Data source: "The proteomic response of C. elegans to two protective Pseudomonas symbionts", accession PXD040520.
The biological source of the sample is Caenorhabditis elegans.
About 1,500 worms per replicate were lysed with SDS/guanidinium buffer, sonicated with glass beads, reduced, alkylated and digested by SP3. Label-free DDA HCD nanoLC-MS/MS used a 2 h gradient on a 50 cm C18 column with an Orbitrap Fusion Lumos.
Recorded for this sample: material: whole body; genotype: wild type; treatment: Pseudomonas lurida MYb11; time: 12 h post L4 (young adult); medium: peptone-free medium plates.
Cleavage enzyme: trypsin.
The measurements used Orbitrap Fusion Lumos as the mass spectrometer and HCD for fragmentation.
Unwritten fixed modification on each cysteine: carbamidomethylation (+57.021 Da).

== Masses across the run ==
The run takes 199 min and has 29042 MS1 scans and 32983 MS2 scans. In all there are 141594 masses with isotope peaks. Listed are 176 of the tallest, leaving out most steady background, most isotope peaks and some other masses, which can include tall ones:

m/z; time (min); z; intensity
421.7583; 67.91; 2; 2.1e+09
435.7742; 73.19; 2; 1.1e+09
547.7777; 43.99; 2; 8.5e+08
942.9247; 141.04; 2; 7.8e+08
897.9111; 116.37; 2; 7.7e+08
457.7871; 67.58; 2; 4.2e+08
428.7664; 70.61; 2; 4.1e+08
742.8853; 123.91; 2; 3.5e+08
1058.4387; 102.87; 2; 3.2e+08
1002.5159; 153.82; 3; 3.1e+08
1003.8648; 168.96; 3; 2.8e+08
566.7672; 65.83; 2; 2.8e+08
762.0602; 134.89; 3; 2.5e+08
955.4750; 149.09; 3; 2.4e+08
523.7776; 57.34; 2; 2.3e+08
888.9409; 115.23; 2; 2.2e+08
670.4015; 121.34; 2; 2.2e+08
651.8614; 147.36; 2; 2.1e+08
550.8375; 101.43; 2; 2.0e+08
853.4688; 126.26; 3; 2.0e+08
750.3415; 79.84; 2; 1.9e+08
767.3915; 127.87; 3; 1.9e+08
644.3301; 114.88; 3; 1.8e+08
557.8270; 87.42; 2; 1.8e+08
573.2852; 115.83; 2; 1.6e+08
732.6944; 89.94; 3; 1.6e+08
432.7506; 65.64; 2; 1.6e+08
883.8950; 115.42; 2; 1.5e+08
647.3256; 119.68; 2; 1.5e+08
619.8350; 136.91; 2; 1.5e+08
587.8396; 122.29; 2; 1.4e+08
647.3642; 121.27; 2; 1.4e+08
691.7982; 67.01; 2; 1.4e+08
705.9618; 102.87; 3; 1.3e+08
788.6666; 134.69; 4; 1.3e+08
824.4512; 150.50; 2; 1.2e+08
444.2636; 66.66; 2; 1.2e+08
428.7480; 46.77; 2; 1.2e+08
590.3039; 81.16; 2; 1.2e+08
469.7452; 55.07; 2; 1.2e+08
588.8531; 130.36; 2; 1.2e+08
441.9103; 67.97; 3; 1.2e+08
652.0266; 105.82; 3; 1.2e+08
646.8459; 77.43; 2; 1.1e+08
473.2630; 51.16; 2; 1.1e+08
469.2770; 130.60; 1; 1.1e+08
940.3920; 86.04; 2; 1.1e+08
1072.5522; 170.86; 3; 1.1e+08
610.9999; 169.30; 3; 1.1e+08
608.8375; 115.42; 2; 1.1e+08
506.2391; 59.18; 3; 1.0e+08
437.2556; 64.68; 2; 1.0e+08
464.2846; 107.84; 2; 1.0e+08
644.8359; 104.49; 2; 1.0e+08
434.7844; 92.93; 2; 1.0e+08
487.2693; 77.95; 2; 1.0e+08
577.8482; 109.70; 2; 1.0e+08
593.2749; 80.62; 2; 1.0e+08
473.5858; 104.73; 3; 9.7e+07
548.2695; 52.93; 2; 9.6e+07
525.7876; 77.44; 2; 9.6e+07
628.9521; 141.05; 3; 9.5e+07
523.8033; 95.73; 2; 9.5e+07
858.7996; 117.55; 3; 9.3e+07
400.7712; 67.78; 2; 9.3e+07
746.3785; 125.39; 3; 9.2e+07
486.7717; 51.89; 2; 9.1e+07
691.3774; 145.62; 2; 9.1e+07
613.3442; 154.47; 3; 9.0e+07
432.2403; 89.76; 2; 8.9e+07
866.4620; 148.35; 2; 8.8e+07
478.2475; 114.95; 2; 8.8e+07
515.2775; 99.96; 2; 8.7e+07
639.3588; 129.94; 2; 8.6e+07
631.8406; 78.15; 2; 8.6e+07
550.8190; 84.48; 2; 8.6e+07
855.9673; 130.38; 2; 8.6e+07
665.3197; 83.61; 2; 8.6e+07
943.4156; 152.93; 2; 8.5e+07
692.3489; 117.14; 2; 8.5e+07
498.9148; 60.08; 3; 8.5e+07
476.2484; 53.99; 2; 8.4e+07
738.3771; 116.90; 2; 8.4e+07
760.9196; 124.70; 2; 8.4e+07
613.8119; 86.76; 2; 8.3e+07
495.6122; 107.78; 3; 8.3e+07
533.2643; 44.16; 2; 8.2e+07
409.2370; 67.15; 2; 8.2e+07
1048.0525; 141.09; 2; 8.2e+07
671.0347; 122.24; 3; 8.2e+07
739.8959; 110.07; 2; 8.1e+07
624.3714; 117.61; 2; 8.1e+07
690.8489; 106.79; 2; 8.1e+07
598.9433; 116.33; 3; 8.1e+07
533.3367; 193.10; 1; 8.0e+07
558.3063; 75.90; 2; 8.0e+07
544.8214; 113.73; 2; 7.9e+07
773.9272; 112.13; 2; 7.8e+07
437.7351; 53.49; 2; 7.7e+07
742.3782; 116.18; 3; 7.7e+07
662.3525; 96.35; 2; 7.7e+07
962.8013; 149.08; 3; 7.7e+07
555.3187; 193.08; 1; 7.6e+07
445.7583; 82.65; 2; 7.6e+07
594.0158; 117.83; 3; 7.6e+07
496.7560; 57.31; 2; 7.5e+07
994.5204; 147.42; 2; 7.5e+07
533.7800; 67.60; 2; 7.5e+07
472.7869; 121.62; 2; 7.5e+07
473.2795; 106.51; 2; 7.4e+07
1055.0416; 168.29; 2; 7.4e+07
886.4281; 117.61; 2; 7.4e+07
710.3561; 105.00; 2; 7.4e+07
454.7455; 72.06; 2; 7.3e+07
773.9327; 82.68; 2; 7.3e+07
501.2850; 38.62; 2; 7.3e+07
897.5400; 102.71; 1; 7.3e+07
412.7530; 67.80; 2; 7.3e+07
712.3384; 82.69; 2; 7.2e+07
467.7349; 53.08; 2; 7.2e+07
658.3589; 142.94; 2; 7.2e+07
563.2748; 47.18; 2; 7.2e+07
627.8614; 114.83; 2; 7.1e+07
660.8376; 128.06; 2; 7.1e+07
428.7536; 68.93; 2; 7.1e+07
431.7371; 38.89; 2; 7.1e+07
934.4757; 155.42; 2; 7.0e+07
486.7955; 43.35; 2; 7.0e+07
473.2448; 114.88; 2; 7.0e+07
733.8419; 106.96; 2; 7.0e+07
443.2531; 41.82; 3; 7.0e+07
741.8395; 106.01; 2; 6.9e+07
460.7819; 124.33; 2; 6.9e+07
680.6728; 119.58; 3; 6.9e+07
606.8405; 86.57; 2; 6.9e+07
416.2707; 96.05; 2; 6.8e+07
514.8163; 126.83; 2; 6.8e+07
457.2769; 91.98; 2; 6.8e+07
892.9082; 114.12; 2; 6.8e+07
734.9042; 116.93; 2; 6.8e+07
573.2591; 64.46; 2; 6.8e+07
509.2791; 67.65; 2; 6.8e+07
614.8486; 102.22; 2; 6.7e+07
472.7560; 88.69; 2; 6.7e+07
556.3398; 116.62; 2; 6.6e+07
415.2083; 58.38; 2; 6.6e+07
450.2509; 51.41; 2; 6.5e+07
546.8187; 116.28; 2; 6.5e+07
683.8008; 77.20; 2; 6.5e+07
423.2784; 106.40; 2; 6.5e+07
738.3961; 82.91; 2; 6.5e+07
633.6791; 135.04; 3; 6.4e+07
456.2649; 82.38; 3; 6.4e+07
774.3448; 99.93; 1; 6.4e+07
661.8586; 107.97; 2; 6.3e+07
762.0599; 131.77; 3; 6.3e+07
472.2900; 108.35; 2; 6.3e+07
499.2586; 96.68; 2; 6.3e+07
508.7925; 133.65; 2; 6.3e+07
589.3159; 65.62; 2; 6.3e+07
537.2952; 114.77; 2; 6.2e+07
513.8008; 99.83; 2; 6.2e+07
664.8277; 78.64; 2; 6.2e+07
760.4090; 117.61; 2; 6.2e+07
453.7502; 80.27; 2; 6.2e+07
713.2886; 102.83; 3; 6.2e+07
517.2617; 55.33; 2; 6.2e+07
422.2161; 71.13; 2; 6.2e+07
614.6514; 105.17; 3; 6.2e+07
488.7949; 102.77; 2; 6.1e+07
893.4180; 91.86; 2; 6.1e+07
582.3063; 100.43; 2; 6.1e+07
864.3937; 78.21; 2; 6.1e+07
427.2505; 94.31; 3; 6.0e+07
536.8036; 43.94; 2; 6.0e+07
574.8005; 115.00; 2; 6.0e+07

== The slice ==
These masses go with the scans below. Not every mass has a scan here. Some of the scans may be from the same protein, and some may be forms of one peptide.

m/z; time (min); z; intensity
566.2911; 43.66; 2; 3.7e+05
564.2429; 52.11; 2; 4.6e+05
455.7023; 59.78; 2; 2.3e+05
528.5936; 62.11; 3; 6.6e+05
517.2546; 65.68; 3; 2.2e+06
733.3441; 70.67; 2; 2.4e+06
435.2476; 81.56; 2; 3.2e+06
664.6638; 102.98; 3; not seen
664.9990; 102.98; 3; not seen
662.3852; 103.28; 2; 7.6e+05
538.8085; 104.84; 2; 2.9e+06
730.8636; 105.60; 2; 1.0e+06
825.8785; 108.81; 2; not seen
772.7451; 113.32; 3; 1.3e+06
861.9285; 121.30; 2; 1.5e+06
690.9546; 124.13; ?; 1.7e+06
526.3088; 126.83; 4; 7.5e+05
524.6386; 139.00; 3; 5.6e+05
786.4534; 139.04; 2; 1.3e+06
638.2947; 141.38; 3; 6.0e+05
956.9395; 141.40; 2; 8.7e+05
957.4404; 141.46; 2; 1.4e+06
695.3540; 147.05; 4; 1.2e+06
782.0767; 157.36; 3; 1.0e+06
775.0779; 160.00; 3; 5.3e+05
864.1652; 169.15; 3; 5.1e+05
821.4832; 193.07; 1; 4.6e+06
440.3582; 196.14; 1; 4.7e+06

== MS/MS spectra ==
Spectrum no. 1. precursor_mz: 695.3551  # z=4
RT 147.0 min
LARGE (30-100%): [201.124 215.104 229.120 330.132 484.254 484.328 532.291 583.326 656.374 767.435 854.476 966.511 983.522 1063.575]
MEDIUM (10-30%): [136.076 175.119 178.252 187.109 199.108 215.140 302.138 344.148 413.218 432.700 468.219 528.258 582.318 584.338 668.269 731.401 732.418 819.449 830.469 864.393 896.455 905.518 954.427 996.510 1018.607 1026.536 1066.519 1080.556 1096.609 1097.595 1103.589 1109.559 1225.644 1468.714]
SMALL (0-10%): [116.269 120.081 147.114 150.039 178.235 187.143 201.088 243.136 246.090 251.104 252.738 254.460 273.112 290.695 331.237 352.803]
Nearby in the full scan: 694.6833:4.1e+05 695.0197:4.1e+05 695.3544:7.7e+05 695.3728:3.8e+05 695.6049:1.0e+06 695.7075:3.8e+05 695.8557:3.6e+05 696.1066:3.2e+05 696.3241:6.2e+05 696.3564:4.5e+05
Best hit: VDDLMNVSGHLLSTAEIESALVAHEK
Match probability: 0.90
Fragment ions:
983.522,y9
854.476,y8
330.132,b3
215.104,b2
484.254,y4
583.326,y5
767.435,y7
966.511,y9-NH3
187.109,a2
413.218,y3
1096.609,y10
344.148,internal DDL
1225.644,y11
302.138,a3
147.114,y1

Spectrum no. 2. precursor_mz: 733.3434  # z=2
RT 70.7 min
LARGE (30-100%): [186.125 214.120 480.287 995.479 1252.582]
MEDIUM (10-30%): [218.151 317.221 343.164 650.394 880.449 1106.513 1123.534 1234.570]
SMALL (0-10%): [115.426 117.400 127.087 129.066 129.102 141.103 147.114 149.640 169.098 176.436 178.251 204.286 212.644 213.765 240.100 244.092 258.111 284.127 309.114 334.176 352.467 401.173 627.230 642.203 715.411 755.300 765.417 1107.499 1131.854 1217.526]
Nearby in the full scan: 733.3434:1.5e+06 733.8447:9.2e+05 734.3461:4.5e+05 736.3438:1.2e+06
Best hit: NVEQDDDGIYVAK
Match probability: 0.99
Fragment ions:
186.125,a2
1252.582,y11
214.120,b2
995.479,y9
480.287,y4
218.151,y2
650.394,y6
1106.513,y10-NH3
1123.534,y10
880.449,y8
1234.570,y11-H2O
343.164,b3
317.221,y3
240.100,internal EQ-H2O
765.417,y7
334.176,internal GIY
147.114,y1
129.102,y1-H2O
401.173,internal DDGI
258.111,internal EQ
244.092,internal QD

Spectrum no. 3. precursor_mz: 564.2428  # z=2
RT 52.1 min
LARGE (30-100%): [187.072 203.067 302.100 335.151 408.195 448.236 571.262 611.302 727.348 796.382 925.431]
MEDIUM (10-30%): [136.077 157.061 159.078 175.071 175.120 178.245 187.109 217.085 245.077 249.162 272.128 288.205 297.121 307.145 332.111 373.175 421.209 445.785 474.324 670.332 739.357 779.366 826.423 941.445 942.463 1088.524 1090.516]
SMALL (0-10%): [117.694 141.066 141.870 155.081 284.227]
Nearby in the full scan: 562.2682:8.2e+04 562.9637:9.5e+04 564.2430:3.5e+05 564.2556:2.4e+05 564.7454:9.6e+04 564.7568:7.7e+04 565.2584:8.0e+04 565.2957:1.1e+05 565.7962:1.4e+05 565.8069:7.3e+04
Best hit: SDEGQYLCR
Match probability: 0.99
Fragment ions:
796.382,y6
611.302,y4
302.100,internal DEG
203.067,b2
925.431,y7
187.072,internal EG
335.151,y2
448.236,y3
739.357,y5
175.120,y1
159.078,internal EG-CO
175.071,a2
332.111,b3
245.077,internal DE
136.077,immonium Y
217.085,internal DE-CO

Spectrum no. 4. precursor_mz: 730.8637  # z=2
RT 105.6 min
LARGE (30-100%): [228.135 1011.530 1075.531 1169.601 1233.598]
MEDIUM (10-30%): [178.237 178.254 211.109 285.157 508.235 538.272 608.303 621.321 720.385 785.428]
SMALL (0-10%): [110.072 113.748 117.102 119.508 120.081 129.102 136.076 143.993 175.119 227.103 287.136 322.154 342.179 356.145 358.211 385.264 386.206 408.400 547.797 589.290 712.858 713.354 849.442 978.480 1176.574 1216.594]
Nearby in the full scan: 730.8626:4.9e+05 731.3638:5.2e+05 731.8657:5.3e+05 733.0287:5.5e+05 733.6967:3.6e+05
Best hit: VQGTPEEVLWM(ox)R
Match probability: 0.99
Fragment ions:
1011.530,y8-CH4SO
1075.531,y8
1169.601,y10-CH4SO
1233.598,y10
228.135,b2
211.109,b2-NH3
285.157,b3
538.272,y8^2+
608.303,y10-H2O^2+
621.321,y4
508.235,y3
720.385,y5
978.480,y7
175.119,y1
386.206,b4
287.136,internal QGT
1176.574,y9
849.442,y6
358.211,a4
322.154,y2
356.145,internal PEE
227.103,internal PE

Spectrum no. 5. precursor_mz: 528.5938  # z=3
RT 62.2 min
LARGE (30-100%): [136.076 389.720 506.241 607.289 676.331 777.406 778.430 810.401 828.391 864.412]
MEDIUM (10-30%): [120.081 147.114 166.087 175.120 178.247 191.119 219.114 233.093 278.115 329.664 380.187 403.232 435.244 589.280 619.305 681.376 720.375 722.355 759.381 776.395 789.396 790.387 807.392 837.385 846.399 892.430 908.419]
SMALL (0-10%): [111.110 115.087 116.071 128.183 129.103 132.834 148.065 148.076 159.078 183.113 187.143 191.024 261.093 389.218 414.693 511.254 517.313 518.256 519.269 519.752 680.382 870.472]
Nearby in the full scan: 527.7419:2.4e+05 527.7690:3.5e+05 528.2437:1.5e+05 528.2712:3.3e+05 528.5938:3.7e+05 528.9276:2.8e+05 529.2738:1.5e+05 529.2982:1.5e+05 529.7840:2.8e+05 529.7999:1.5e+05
Best hit: RAYDTLSTGTDVER
Match probability: 0.99
Fragment ions:
607.289,b5
676.331,y6
864.412,y8
136.076,immonium Y
506.241,b4
720.375,b6
589.280,b5-H2O
403.232,y3
759.381,y7-H2O
789.396,b7-H2O
619.305,y5
175.120,y1
380.187,y7-H2O^2+
846.399,y8-H2O
329.664,y6-H2O^2+
807.392,b7
790.387,b7-NH3
518.256,y4
159.078,internal TG

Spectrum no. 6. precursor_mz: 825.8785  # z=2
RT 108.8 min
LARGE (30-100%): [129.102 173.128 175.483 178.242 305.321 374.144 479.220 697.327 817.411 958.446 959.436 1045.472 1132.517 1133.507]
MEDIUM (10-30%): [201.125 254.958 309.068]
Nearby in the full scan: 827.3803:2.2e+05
Best hit: not identified

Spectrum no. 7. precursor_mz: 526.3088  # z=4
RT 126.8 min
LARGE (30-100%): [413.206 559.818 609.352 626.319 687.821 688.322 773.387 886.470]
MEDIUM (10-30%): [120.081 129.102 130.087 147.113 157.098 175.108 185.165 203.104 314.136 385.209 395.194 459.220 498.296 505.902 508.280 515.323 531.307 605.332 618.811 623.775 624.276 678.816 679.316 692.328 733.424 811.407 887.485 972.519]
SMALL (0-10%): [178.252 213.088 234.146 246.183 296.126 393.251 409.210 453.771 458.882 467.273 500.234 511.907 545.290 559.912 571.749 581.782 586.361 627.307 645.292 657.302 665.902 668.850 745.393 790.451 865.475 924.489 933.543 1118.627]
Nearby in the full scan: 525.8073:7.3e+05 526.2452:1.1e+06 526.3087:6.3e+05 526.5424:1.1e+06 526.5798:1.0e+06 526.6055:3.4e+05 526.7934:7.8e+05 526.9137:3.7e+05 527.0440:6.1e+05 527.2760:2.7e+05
Best hit: TKAYLAVNVTGVQQLPTAVK with an M+1 precursor
Match probability: 0.40
Fragment ions:
559.818,b11^2+
609.352,b12^2+
130.087,y1-NH3
498.296,y5-NH3
147.113,y1
531.307,b10^2+
129.102,y1-H2O
515.323,y5
246.183,y2
1118.627,b11

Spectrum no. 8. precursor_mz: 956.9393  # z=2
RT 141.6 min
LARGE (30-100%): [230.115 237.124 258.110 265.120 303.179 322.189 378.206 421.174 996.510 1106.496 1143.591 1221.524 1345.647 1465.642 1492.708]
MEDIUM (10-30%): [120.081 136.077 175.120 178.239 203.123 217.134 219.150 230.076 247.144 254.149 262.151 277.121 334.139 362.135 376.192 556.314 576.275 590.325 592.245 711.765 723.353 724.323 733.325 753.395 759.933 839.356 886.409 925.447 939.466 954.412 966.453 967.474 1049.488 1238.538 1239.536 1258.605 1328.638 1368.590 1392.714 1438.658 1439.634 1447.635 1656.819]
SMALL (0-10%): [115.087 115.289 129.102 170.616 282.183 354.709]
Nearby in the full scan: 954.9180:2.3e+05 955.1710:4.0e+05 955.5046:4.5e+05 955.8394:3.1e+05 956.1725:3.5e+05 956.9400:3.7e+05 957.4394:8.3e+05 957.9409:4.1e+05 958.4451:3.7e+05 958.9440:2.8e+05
Best hit: TYLAPFNGYYFTGDGAR
Match probability: 0.90
Fragment ions:
265.120,b2
1106.496,y10
237.124,a2
421.174,internal FTGD
378.206,b3
303.179,y3
175.120,y1
136.077,immonium Y
724.323,y13-NH3^2+
1447.635,y13-NH3
230.076,internal GDG
1049.488,y9
576.275,y6
886.409,y8
1438.658,b12
723.353,y7
120.081,immonium F
282.183,internal LAP

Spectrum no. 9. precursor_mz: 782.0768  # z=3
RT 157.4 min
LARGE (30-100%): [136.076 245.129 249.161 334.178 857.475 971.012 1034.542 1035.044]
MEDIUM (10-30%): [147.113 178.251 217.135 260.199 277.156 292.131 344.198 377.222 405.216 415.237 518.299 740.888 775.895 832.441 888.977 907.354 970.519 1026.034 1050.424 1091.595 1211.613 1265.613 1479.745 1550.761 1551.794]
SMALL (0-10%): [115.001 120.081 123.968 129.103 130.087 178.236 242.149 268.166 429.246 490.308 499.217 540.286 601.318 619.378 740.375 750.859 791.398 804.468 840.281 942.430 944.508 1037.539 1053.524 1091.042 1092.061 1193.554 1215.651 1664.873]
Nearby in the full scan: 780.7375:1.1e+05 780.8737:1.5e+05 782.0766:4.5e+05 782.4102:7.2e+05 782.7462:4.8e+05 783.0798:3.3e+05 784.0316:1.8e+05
Best hit: unassigned

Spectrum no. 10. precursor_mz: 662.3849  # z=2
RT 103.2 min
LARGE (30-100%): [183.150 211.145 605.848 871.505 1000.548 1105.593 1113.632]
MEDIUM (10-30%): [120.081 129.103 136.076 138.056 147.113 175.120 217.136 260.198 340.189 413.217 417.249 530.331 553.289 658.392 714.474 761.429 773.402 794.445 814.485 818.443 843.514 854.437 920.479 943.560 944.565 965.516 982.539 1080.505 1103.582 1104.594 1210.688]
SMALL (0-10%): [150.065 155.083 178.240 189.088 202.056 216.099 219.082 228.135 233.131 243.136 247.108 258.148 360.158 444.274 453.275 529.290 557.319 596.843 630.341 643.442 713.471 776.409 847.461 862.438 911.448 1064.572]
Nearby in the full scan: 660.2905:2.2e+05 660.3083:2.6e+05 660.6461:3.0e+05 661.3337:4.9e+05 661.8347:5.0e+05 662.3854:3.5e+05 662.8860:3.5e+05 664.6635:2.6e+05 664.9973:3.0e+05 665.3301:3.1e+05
Best hit: IPLEGGVQIGNVK
Match probability: 0.99
Fragment ions:
1000.548,y10
605.848,y12^2+
871.505,y9
1113.632,y11
211.145,b2
183.150,a2
340.189,internal PLE
147.113,y1
1210.688,y12
417.249,y4
814.485,y8
658.392,y6
982.539,y10-H2O
413.217,internal QIGN
129.103,y1-H2O
530.331,y5
794.445,b8
596.843,y12-H2O^2+
557.319,y11^2+
453.275,b4
243.136,internal LE
228.135,internal VQ

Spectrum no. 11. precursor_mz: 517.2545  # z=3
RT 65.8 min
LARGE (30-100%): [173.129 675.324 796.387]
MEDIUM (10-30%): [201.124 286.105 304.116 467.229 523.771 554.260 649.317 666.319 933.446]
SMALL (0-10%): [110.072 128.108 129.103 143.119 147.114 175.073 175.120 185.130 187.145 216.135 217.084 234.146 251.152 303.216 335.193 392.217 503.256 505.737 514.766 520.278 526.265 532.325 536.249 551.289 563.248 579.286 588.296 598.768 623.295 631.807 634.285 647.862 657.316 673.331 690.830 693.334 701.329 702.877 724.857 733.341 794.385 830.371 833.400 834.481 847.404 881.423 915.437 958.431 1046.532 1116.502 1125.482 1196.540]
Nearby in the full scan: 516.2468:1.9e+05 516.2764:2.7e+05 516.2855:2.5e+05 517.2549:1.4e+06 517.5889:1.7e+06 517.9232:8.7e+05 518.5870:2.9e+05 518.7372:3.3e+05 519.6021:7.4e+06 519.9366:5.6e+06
Best hit: TVSSELHFEQGTSK
Match probability: 0.99
Fragment ions:
173.129,a2
675.324,y12^2+
796.387,y7
933.446,y8
467.229,y8^2+
201.124,b2
286.105,internal SSE-H2O
666.319,y12-H2O^2+
304.116,internal SSE
649.317,y6
523.771,y9^2+
631.807,y11^2+
129.103,y1-H2O
234.146,y2
147.114,y1
392.217,y4
1046.532,y9
724.857,y13^2+
588.296,y10^2+
520.278,y5
579.286,y10-H2O^2+
110.072,immonium H
251.152,internal LH
335.193,y3
217.084,internal SE
175.073,internal SS
915.437,y8-H2O
623.295,y11-NH3^2+
514.766,y9-H2O^2+
216.135,y2-H2O

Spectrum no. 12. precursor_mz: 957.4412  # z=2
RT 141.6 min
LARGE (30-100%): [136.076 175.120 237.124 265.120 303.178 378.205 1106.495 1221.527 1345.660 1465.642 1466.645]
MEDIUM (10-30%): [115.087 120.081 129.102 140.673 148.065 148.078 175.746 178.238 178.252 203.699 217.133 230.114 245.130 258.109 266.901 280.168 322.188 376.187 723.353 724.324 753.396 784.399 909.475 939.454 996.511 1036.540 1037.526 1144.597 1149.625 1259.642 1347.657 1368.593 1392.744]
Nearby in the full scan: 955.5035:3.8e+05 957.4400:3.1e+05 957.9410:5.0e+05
Relative to scan 8, the neutral mass is about 1.00 Da heavier. Recurring here: that scan's b2, b3, y1, y3, y7 and y10.
Best hit: TYLAPFN(deam)GYYFTGDGAR
Match probability: 0.99
Fragment ions:
265.120,b2
237.124,a2
1106.495,y10
1466.645,y13 isotope
1465.642,y13
1221.527,y11
303.178,y3
378.205,b3
175.120,y1
136.076,immonium Y
724.324,y13-H2O^2+
1368.593,y12
723.353,y7
217.133,internal PF-CO
245.130,internal PF
120.081,immonium F

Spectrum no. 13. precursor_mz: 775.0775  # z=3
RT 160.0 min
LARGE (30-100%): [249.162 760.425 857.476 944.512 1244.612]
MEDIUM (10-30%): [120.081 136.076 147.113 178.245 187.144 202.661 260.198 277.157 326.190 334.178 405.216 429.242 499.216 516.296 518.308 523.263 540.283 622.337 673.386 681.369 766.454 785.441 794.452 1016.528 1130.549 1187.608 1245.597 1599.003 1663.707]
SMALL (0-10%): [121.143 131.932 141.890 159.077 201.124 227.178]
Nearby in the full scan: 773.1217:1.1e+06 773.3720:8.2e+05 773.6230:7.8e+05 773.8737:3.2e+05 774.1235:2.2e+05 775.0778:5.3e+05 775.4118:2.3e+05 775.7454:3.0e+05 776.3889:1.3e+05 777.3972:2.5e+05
Best hit: YLGAYLLATLGGN(deam)ASPSAQDVLK
Match probability: 0.70
Fragment ions:
857.476,y8
944.512,y9
1244.612,y13
249.162,a2
760.425,y7
429.242,y8^2+
136.076,immonium Y
673.386,y6
681.369,b6
277.157,b2
794.452,b7
1187.608,y12
405.216,b4
147.113,y1
260.198,y2
766.454,a7
334.178,b3
499.216,internal PSAQD
227.178,internal LL
159.077,internal AS

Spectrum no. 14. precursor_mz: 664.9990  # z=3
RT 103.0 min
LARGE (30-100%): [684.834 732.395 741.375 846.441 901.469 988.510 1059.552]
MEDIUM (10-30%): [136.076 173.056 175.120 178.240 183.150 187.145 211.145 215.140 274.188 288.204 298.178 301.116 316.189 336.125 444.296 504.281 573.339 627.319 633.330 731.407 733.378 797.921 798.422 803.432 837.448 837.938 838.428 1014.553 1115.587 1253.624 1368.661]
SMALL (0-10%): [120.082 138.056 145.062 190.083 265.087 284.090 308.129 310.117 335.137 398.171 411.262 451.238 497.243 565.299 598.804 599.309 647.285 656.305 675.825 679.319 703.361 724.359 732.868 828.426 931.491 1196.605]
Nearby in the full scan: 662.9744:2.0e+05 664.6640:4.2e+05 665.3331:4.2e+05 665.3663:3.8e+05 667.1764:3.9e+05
Best hit: GDQPLLN(deam)GHAGQAVESELR with an M+1 precursor
Match probability: 0.90
Fragment ions:
846.441,y16^2+
901.469,y17-H2O^2+
684.834,y13^2+
741.375,y14^2+
988.510,y9
1059.552,y10
732.395,y6
633.330,y5
211.145,internal PL
798.422,y15^2+ isotope
288.204,y2
173.056,b2
183.150,internal PL-CO
175.120,y1
504.281,y4
797.921,y15^2+
803.432,y7
1253.624,y12
1368.661,y13
837.448,y16-H2O^2+
627.319,y12^2+
301.116,b3
837.938,y16-NH3^2+
675.825,y13-H2O^2+
1196.605,y11
310.117,internal N(deam)GH
599.309,y11^2+ isotope
732.868,y14-NH3^2+
598.804,y11^2+
931.491,y8
145.062,a2
284.090,b3-NH3
398.171,b4

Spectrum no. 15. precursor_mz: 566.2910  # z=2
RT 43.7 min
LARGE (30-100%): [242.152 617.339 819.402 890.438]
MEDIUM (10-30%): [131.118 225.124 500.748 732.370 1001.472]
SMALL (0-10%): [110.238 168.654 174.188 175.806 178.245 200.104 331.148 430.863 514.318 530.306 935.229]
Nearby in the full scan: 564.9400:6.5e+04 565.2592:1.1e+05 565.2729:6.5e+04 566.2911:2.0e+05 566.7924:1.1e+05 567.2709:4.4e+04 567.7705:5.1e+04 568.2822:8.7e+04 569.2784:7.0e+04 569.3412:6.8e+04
Best hit: IQASN(deam)SLNAGR
Match probability: 0.99
Fragment ions:
890.438,y9
819.402,y8
242.152,b2
617.339,y6
732.370,y7
500.748,y10-H2O^2+
1001.472,y10-NH3
225.124,b2-NH3
200.104,internal QA
530.306,y5

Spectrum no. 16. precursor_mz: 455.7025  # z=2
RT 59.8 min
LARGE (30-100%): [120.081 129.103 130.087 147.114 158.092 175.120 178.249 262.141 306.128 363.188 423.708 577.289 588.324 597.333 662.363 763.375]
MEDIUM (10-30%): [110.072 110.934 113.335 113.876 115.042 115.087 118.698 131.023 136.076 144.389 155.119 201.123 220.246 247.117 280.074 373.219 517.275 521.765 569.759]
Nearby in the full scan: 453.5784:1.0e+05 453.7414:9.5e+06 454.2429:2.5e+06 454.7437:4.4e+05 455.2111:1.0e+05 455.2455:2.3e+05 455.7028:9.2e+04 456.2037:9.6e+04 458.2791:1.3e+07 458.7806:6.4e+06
Best hit: M(ox)WDVTDK
Match probability: 0.99
Fragment ions:
423.708,parent-CH4SO^2+
577.289,y5
147.114,y1
129.103,y1-H2O
130.087,y1-NH3
306.128,a2
763.375,y6
363.188,y3
262.141,y2

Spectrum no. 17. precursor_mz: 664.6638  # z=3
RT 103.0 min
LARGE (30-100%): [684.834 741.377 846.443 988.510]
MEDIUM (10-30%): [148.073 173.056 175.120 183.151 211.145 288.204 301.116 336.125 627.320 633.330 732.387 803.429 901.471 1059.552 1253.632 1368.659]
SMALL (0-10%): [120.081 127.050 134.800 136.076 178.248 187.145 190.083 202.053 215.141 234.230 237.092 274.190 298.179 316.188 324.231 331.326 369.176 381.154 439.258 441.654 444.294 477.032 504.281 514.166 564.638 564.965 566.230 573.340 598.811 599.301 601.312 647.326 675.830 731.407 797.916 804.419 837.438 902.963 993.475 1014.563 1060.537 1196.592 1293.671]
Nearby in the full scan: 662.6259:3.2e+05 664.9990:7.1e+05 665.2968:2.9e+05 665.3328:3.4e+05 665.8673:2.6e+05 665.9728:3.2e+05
Best hit: GDQPLLN(deam)GHAGQAVESELR
Match probability: 0.99
Fragment ions:
846.443,y16^2+
741.377,y14^2+
684.834,y13^2+
988.510,y9
901.471,y17-H2O^2+
1059.552,y10
633.330,y5
1368.659,y13
732.387,y6
803.429,y7
627.320,y12^2+
1253.632,y12
173.056,b2
211.145,internal PL
175.120,y1
183.151,internal PL-CO
288.204,y2
301.116,b3
598.811,y11^2+
504.281,y4
797.916,y15^2+
837.438,y16-H2O^2+
381.154,internal N(deam)GHA
675.830,y13-H2O^2+
324.231,internal PLL
439.258,internal PLLN(deam)

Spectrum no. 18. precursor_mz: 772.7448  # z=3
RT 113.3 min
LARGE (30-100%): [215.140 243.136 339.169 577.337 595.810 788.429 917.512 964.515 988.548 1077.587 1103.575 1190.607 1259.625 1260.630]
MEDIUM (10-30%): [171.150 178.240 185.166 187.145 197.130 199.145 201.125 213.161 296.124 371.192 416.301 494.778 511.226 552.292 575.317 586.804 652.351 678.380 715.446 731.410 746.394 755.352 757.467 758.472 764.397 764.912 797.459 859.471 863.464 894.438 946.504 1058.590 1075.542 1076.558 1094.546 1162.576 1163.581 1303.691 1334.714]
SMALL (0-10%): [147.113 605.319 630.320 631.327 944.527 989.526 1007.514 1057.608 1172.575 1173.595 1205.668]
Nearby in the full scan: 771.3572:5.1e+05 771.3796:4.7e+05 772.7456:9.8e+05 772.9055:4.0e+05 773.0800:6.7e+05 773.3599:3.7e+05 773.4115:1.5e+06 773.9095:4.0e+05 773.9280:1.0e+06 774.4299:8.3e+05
Best hit: VVLDKQNFLPSESAGGVELSAR
Match probability: 0.99
Fragment ions:
1260.630,y13 isotope
1259.625,y13
788.429,y8
946.504,y10
859.471,y9
171.150,a2
731.410,y7
764.912,b14^2+
199.145,b2
1163.581,y12 isotope
1162.576,y12
575.317,y5
797.459,b7
1075.542,y11
630.320,y13^2+
1057.608,b9
944.527,b8

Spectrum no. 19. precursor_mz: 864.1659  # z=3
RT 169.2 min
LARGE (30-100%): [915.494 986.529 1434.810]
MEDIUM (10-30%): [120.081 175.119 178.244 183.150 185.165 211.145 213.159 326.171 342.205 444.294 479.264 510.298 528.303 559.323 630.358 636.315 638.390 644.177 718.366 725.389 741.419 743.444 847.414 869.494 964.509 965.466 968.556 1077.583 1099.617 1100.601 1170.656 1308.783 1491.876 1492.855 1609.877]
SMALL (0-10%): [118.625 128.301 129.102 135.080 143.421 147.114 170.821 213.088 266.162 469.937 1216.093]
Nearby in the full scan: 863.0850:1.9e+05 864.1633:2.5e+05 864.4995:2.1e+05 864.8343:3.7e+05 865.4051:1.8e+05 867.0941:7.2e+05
Best hit: IVELTNALKPDIIAIAGDLADGLVR
Match probability: 0.99
Fragment ions:
915.494,y9
986.529,y10
743.444,y7
444.294,y4
559.323,y5
342.205,b3
185.165,a2
1099.617,y11
630.358,y6
741.419,b7
175.119,y1
1170.656,y12
326.171,internal PDI
510.298,internal PDIIA
213.159,b2
1491.876,b14
213.088,internal PD

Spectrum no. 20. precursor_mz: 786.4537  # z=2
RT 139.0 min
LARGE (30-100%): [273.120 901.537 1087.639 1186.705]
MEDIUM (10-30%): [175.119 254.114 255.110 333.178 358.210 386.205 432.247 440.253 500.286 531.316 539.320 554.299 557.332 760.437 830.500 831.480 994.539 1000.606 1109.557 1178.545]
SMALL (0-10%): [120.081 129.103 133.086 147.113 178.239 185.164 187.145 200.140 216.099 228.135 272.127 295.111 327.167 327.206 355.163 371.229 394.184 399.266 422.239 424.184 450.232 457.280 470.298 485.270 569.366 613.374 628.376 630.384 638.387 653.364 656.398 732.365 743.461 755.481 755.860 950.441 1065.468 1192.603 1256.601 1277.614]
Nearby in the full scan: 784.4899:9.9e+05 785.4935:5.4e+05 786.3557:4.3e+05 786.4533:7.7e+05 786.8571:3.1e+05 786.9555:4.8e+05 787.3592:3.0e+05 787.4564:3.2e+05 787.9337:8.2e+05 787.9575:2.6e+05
Best hit: GTNLVSVASLVVVGEK
Match probability: 0.99
Fragment ions:
1087.639,y11
901.537,y9
1186.705,y12
273.120,b3
358.210,a4
386.205,b4
432.247,y4
830.500,y8
531.316,y5
1000.606,y10
255.110,b3-H2O
333.178,y3
554.299,b6-H2O
630.384,y6
200.140,internal NL-CO
485.270,b5
228.135,internal NL
457.280,a5
129.103,y1-H2O
743.461,y7
327.206,internal NLV
216.099,internal TN
147.113,y1
653.364,b7-H2O
371.229,internal VASL

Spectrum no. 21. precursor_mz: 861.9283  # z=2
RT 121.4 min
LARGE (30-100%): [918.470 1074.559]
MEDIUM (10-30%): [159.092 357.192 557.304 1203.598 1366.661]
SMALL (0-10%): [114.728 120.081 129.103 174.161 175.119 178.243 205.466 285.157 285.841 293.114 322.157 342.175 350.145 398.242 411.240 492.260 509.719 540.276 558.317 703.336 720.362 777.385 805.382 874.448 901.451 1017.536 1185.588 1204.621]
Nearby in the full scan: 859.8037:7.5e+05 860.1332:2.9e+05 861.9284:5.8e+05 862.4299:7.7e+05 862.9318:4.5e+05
Best hit: GIWYEGVPTYPTPSR
Match probability: 0.99
Fragment ions:
918.470,y8
1074.559,y10
1203.598,y11
159.092,immonium W
1366.661,y12
557.304,y5
357.192,b3
1017.536,y9
805.382,b7
342.175,y3-NH3
720.362,y6
540.276,y5-NH3
293.114,internal YE
175.119,y1
703.336,y6-NH3
1185.588,y11-H2O

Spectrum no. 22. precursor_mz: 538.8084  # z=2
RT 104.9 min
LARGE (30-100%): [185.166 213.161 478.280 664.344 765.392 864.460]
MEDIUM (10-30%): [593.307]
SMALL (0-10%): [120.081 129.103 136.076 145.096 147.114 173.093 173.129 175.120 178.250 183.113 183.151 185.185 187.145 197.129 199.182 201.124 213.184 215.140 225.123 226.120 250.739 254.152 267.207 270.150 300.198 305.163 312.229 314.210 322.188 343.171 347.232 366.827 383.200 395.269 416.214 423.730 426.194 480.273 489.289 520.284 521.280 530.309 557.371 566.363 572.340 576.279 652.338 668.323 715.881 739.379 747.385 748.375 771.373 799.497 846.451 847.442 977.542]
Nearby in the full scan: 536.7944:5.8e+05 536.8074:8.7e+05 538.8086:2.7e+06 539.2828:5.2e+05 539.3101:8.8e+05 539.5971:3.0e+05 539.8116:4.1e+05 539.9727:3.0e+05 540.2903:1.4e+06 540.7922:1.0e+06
Best hit: VLVTADGVFR
Match probability: 0.99
Fragment ions:
864.460,y8
765.392,y7
185.166,a2
213.161,b2
478.280,y4
664.344,y6
593.307,y5
977.542,y9
175.120,y1
201.124,internal VT
173.129,internal VT-CO
312.229,b3
423.730,y8-H2O^2+
305.163,y2-NH3
846.451,y8-H2O
480.273,y9-H2O^2+
120.081,immonium F
847.442,y8-NH3
183.113,internal VT-H2O
322.188,y2
747.385,y7-H2O
395.269,b4-H2O
314.210,internal LVT
576.279,y5-NH3
383.200,y7^2+
173.093,internal TA
145.096,internal TA-CO

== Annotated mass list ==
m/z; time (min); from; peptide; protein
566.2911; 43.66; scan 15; IQASN(deam)SLNAGR; vha-8
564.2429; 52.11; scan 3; SDEGQYLCR; unc-22
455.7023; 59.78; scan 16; M(ox)WDVTDK; acs-19
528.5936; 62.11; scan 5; RAYDTLSTGTDVER; unc-22
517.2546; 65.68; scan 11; TVSSELHFEQGTSK; acs-19
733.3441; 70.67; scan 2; NVEQDDDGIYVAK; unc-22
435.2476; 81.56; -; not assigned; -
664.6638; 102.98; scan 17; GDQPLLN(deam)GHAGQAVESELR; unc-22
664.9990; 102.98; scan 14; GDQPLLN(deam)GHAGQAVESELR with an M+1 precursor; unc-22
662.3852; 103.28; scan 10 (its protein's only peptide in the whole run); IPLEGGVQIGNVK; haf-3 (rests on one peptide)
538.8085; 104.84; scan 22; VLVTADGVFR; acs-19
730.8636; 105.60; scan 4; VQGTPEEVLWM(ox)R; unc-22
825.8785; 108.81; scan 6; not assigned; -
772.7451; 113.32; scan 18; VVLDKQNFLPSESAGGVELSAR; vha-8
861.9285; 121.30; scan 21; GIWYEGVPTYPTPSR; acs-19
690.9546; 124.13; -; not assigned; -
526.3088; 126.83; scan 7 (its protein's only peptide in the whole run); TKAYLAVNVTGVQQLPTAVK with an M+1 precursor (only a guess); ZK643.5, if the peptide is right (rests on one peptide)
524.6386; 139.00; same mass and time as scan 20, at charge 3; GTNLVSVASLVVVGEK; unc-22
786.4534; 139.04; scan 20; GTNLVSVASLVVVGEK; unc-22
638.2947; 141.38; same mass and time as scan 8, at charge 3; TYLAPFNGYYFTGDGAR; acs-19
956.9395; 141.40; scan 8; TYLAPFNGYYFTGDGAR; acs-19
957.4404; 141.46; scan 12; TYLAPFN(deam)GYYFTGDGAR; acs-19
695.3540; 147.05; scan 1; VDDLMNVSGHLLSTAEIESALVAHEK; acs-19
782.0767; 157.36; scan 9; not assigned; -
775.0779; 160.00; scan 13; YLGAYLLATLGGN(deam)ASPSAQDVLK (uncertain); rplp-2.1, if the peptide is right
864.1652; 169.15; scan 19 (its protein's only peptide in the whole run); IVELTNALKPDIIAIAGDLADGLVR; F40B5.2 (rests on one peptide)
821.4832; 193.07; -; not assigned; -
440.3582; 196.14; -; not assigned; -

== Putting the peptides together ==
- Scans 1, 8, 11, 12, 16, 21 and 22: 6 peptides of Acetyl-coenzyme A synthetase (acs-19, Q18496). These scans cover residues 57-70, 201-210, 358-379, 518-534 and 547-572 of its 680 residues.
- Scans 2, 3, 4, 5, 14, 17 and 20: 6 peptides of Twitchin (unc-22, Q23551). These scans cover residues 6814-6827, 6929-6937, 6955-6973, 6995-7006, 7049-7064 and 7128-7140 of its 7158 residues.
- Scans 15 and 18: 2 peptides of V-type proton ATPase subunit E (vha-8, Q95X44). These scans cover residues 70-80 and 165-186 of its 226 residues.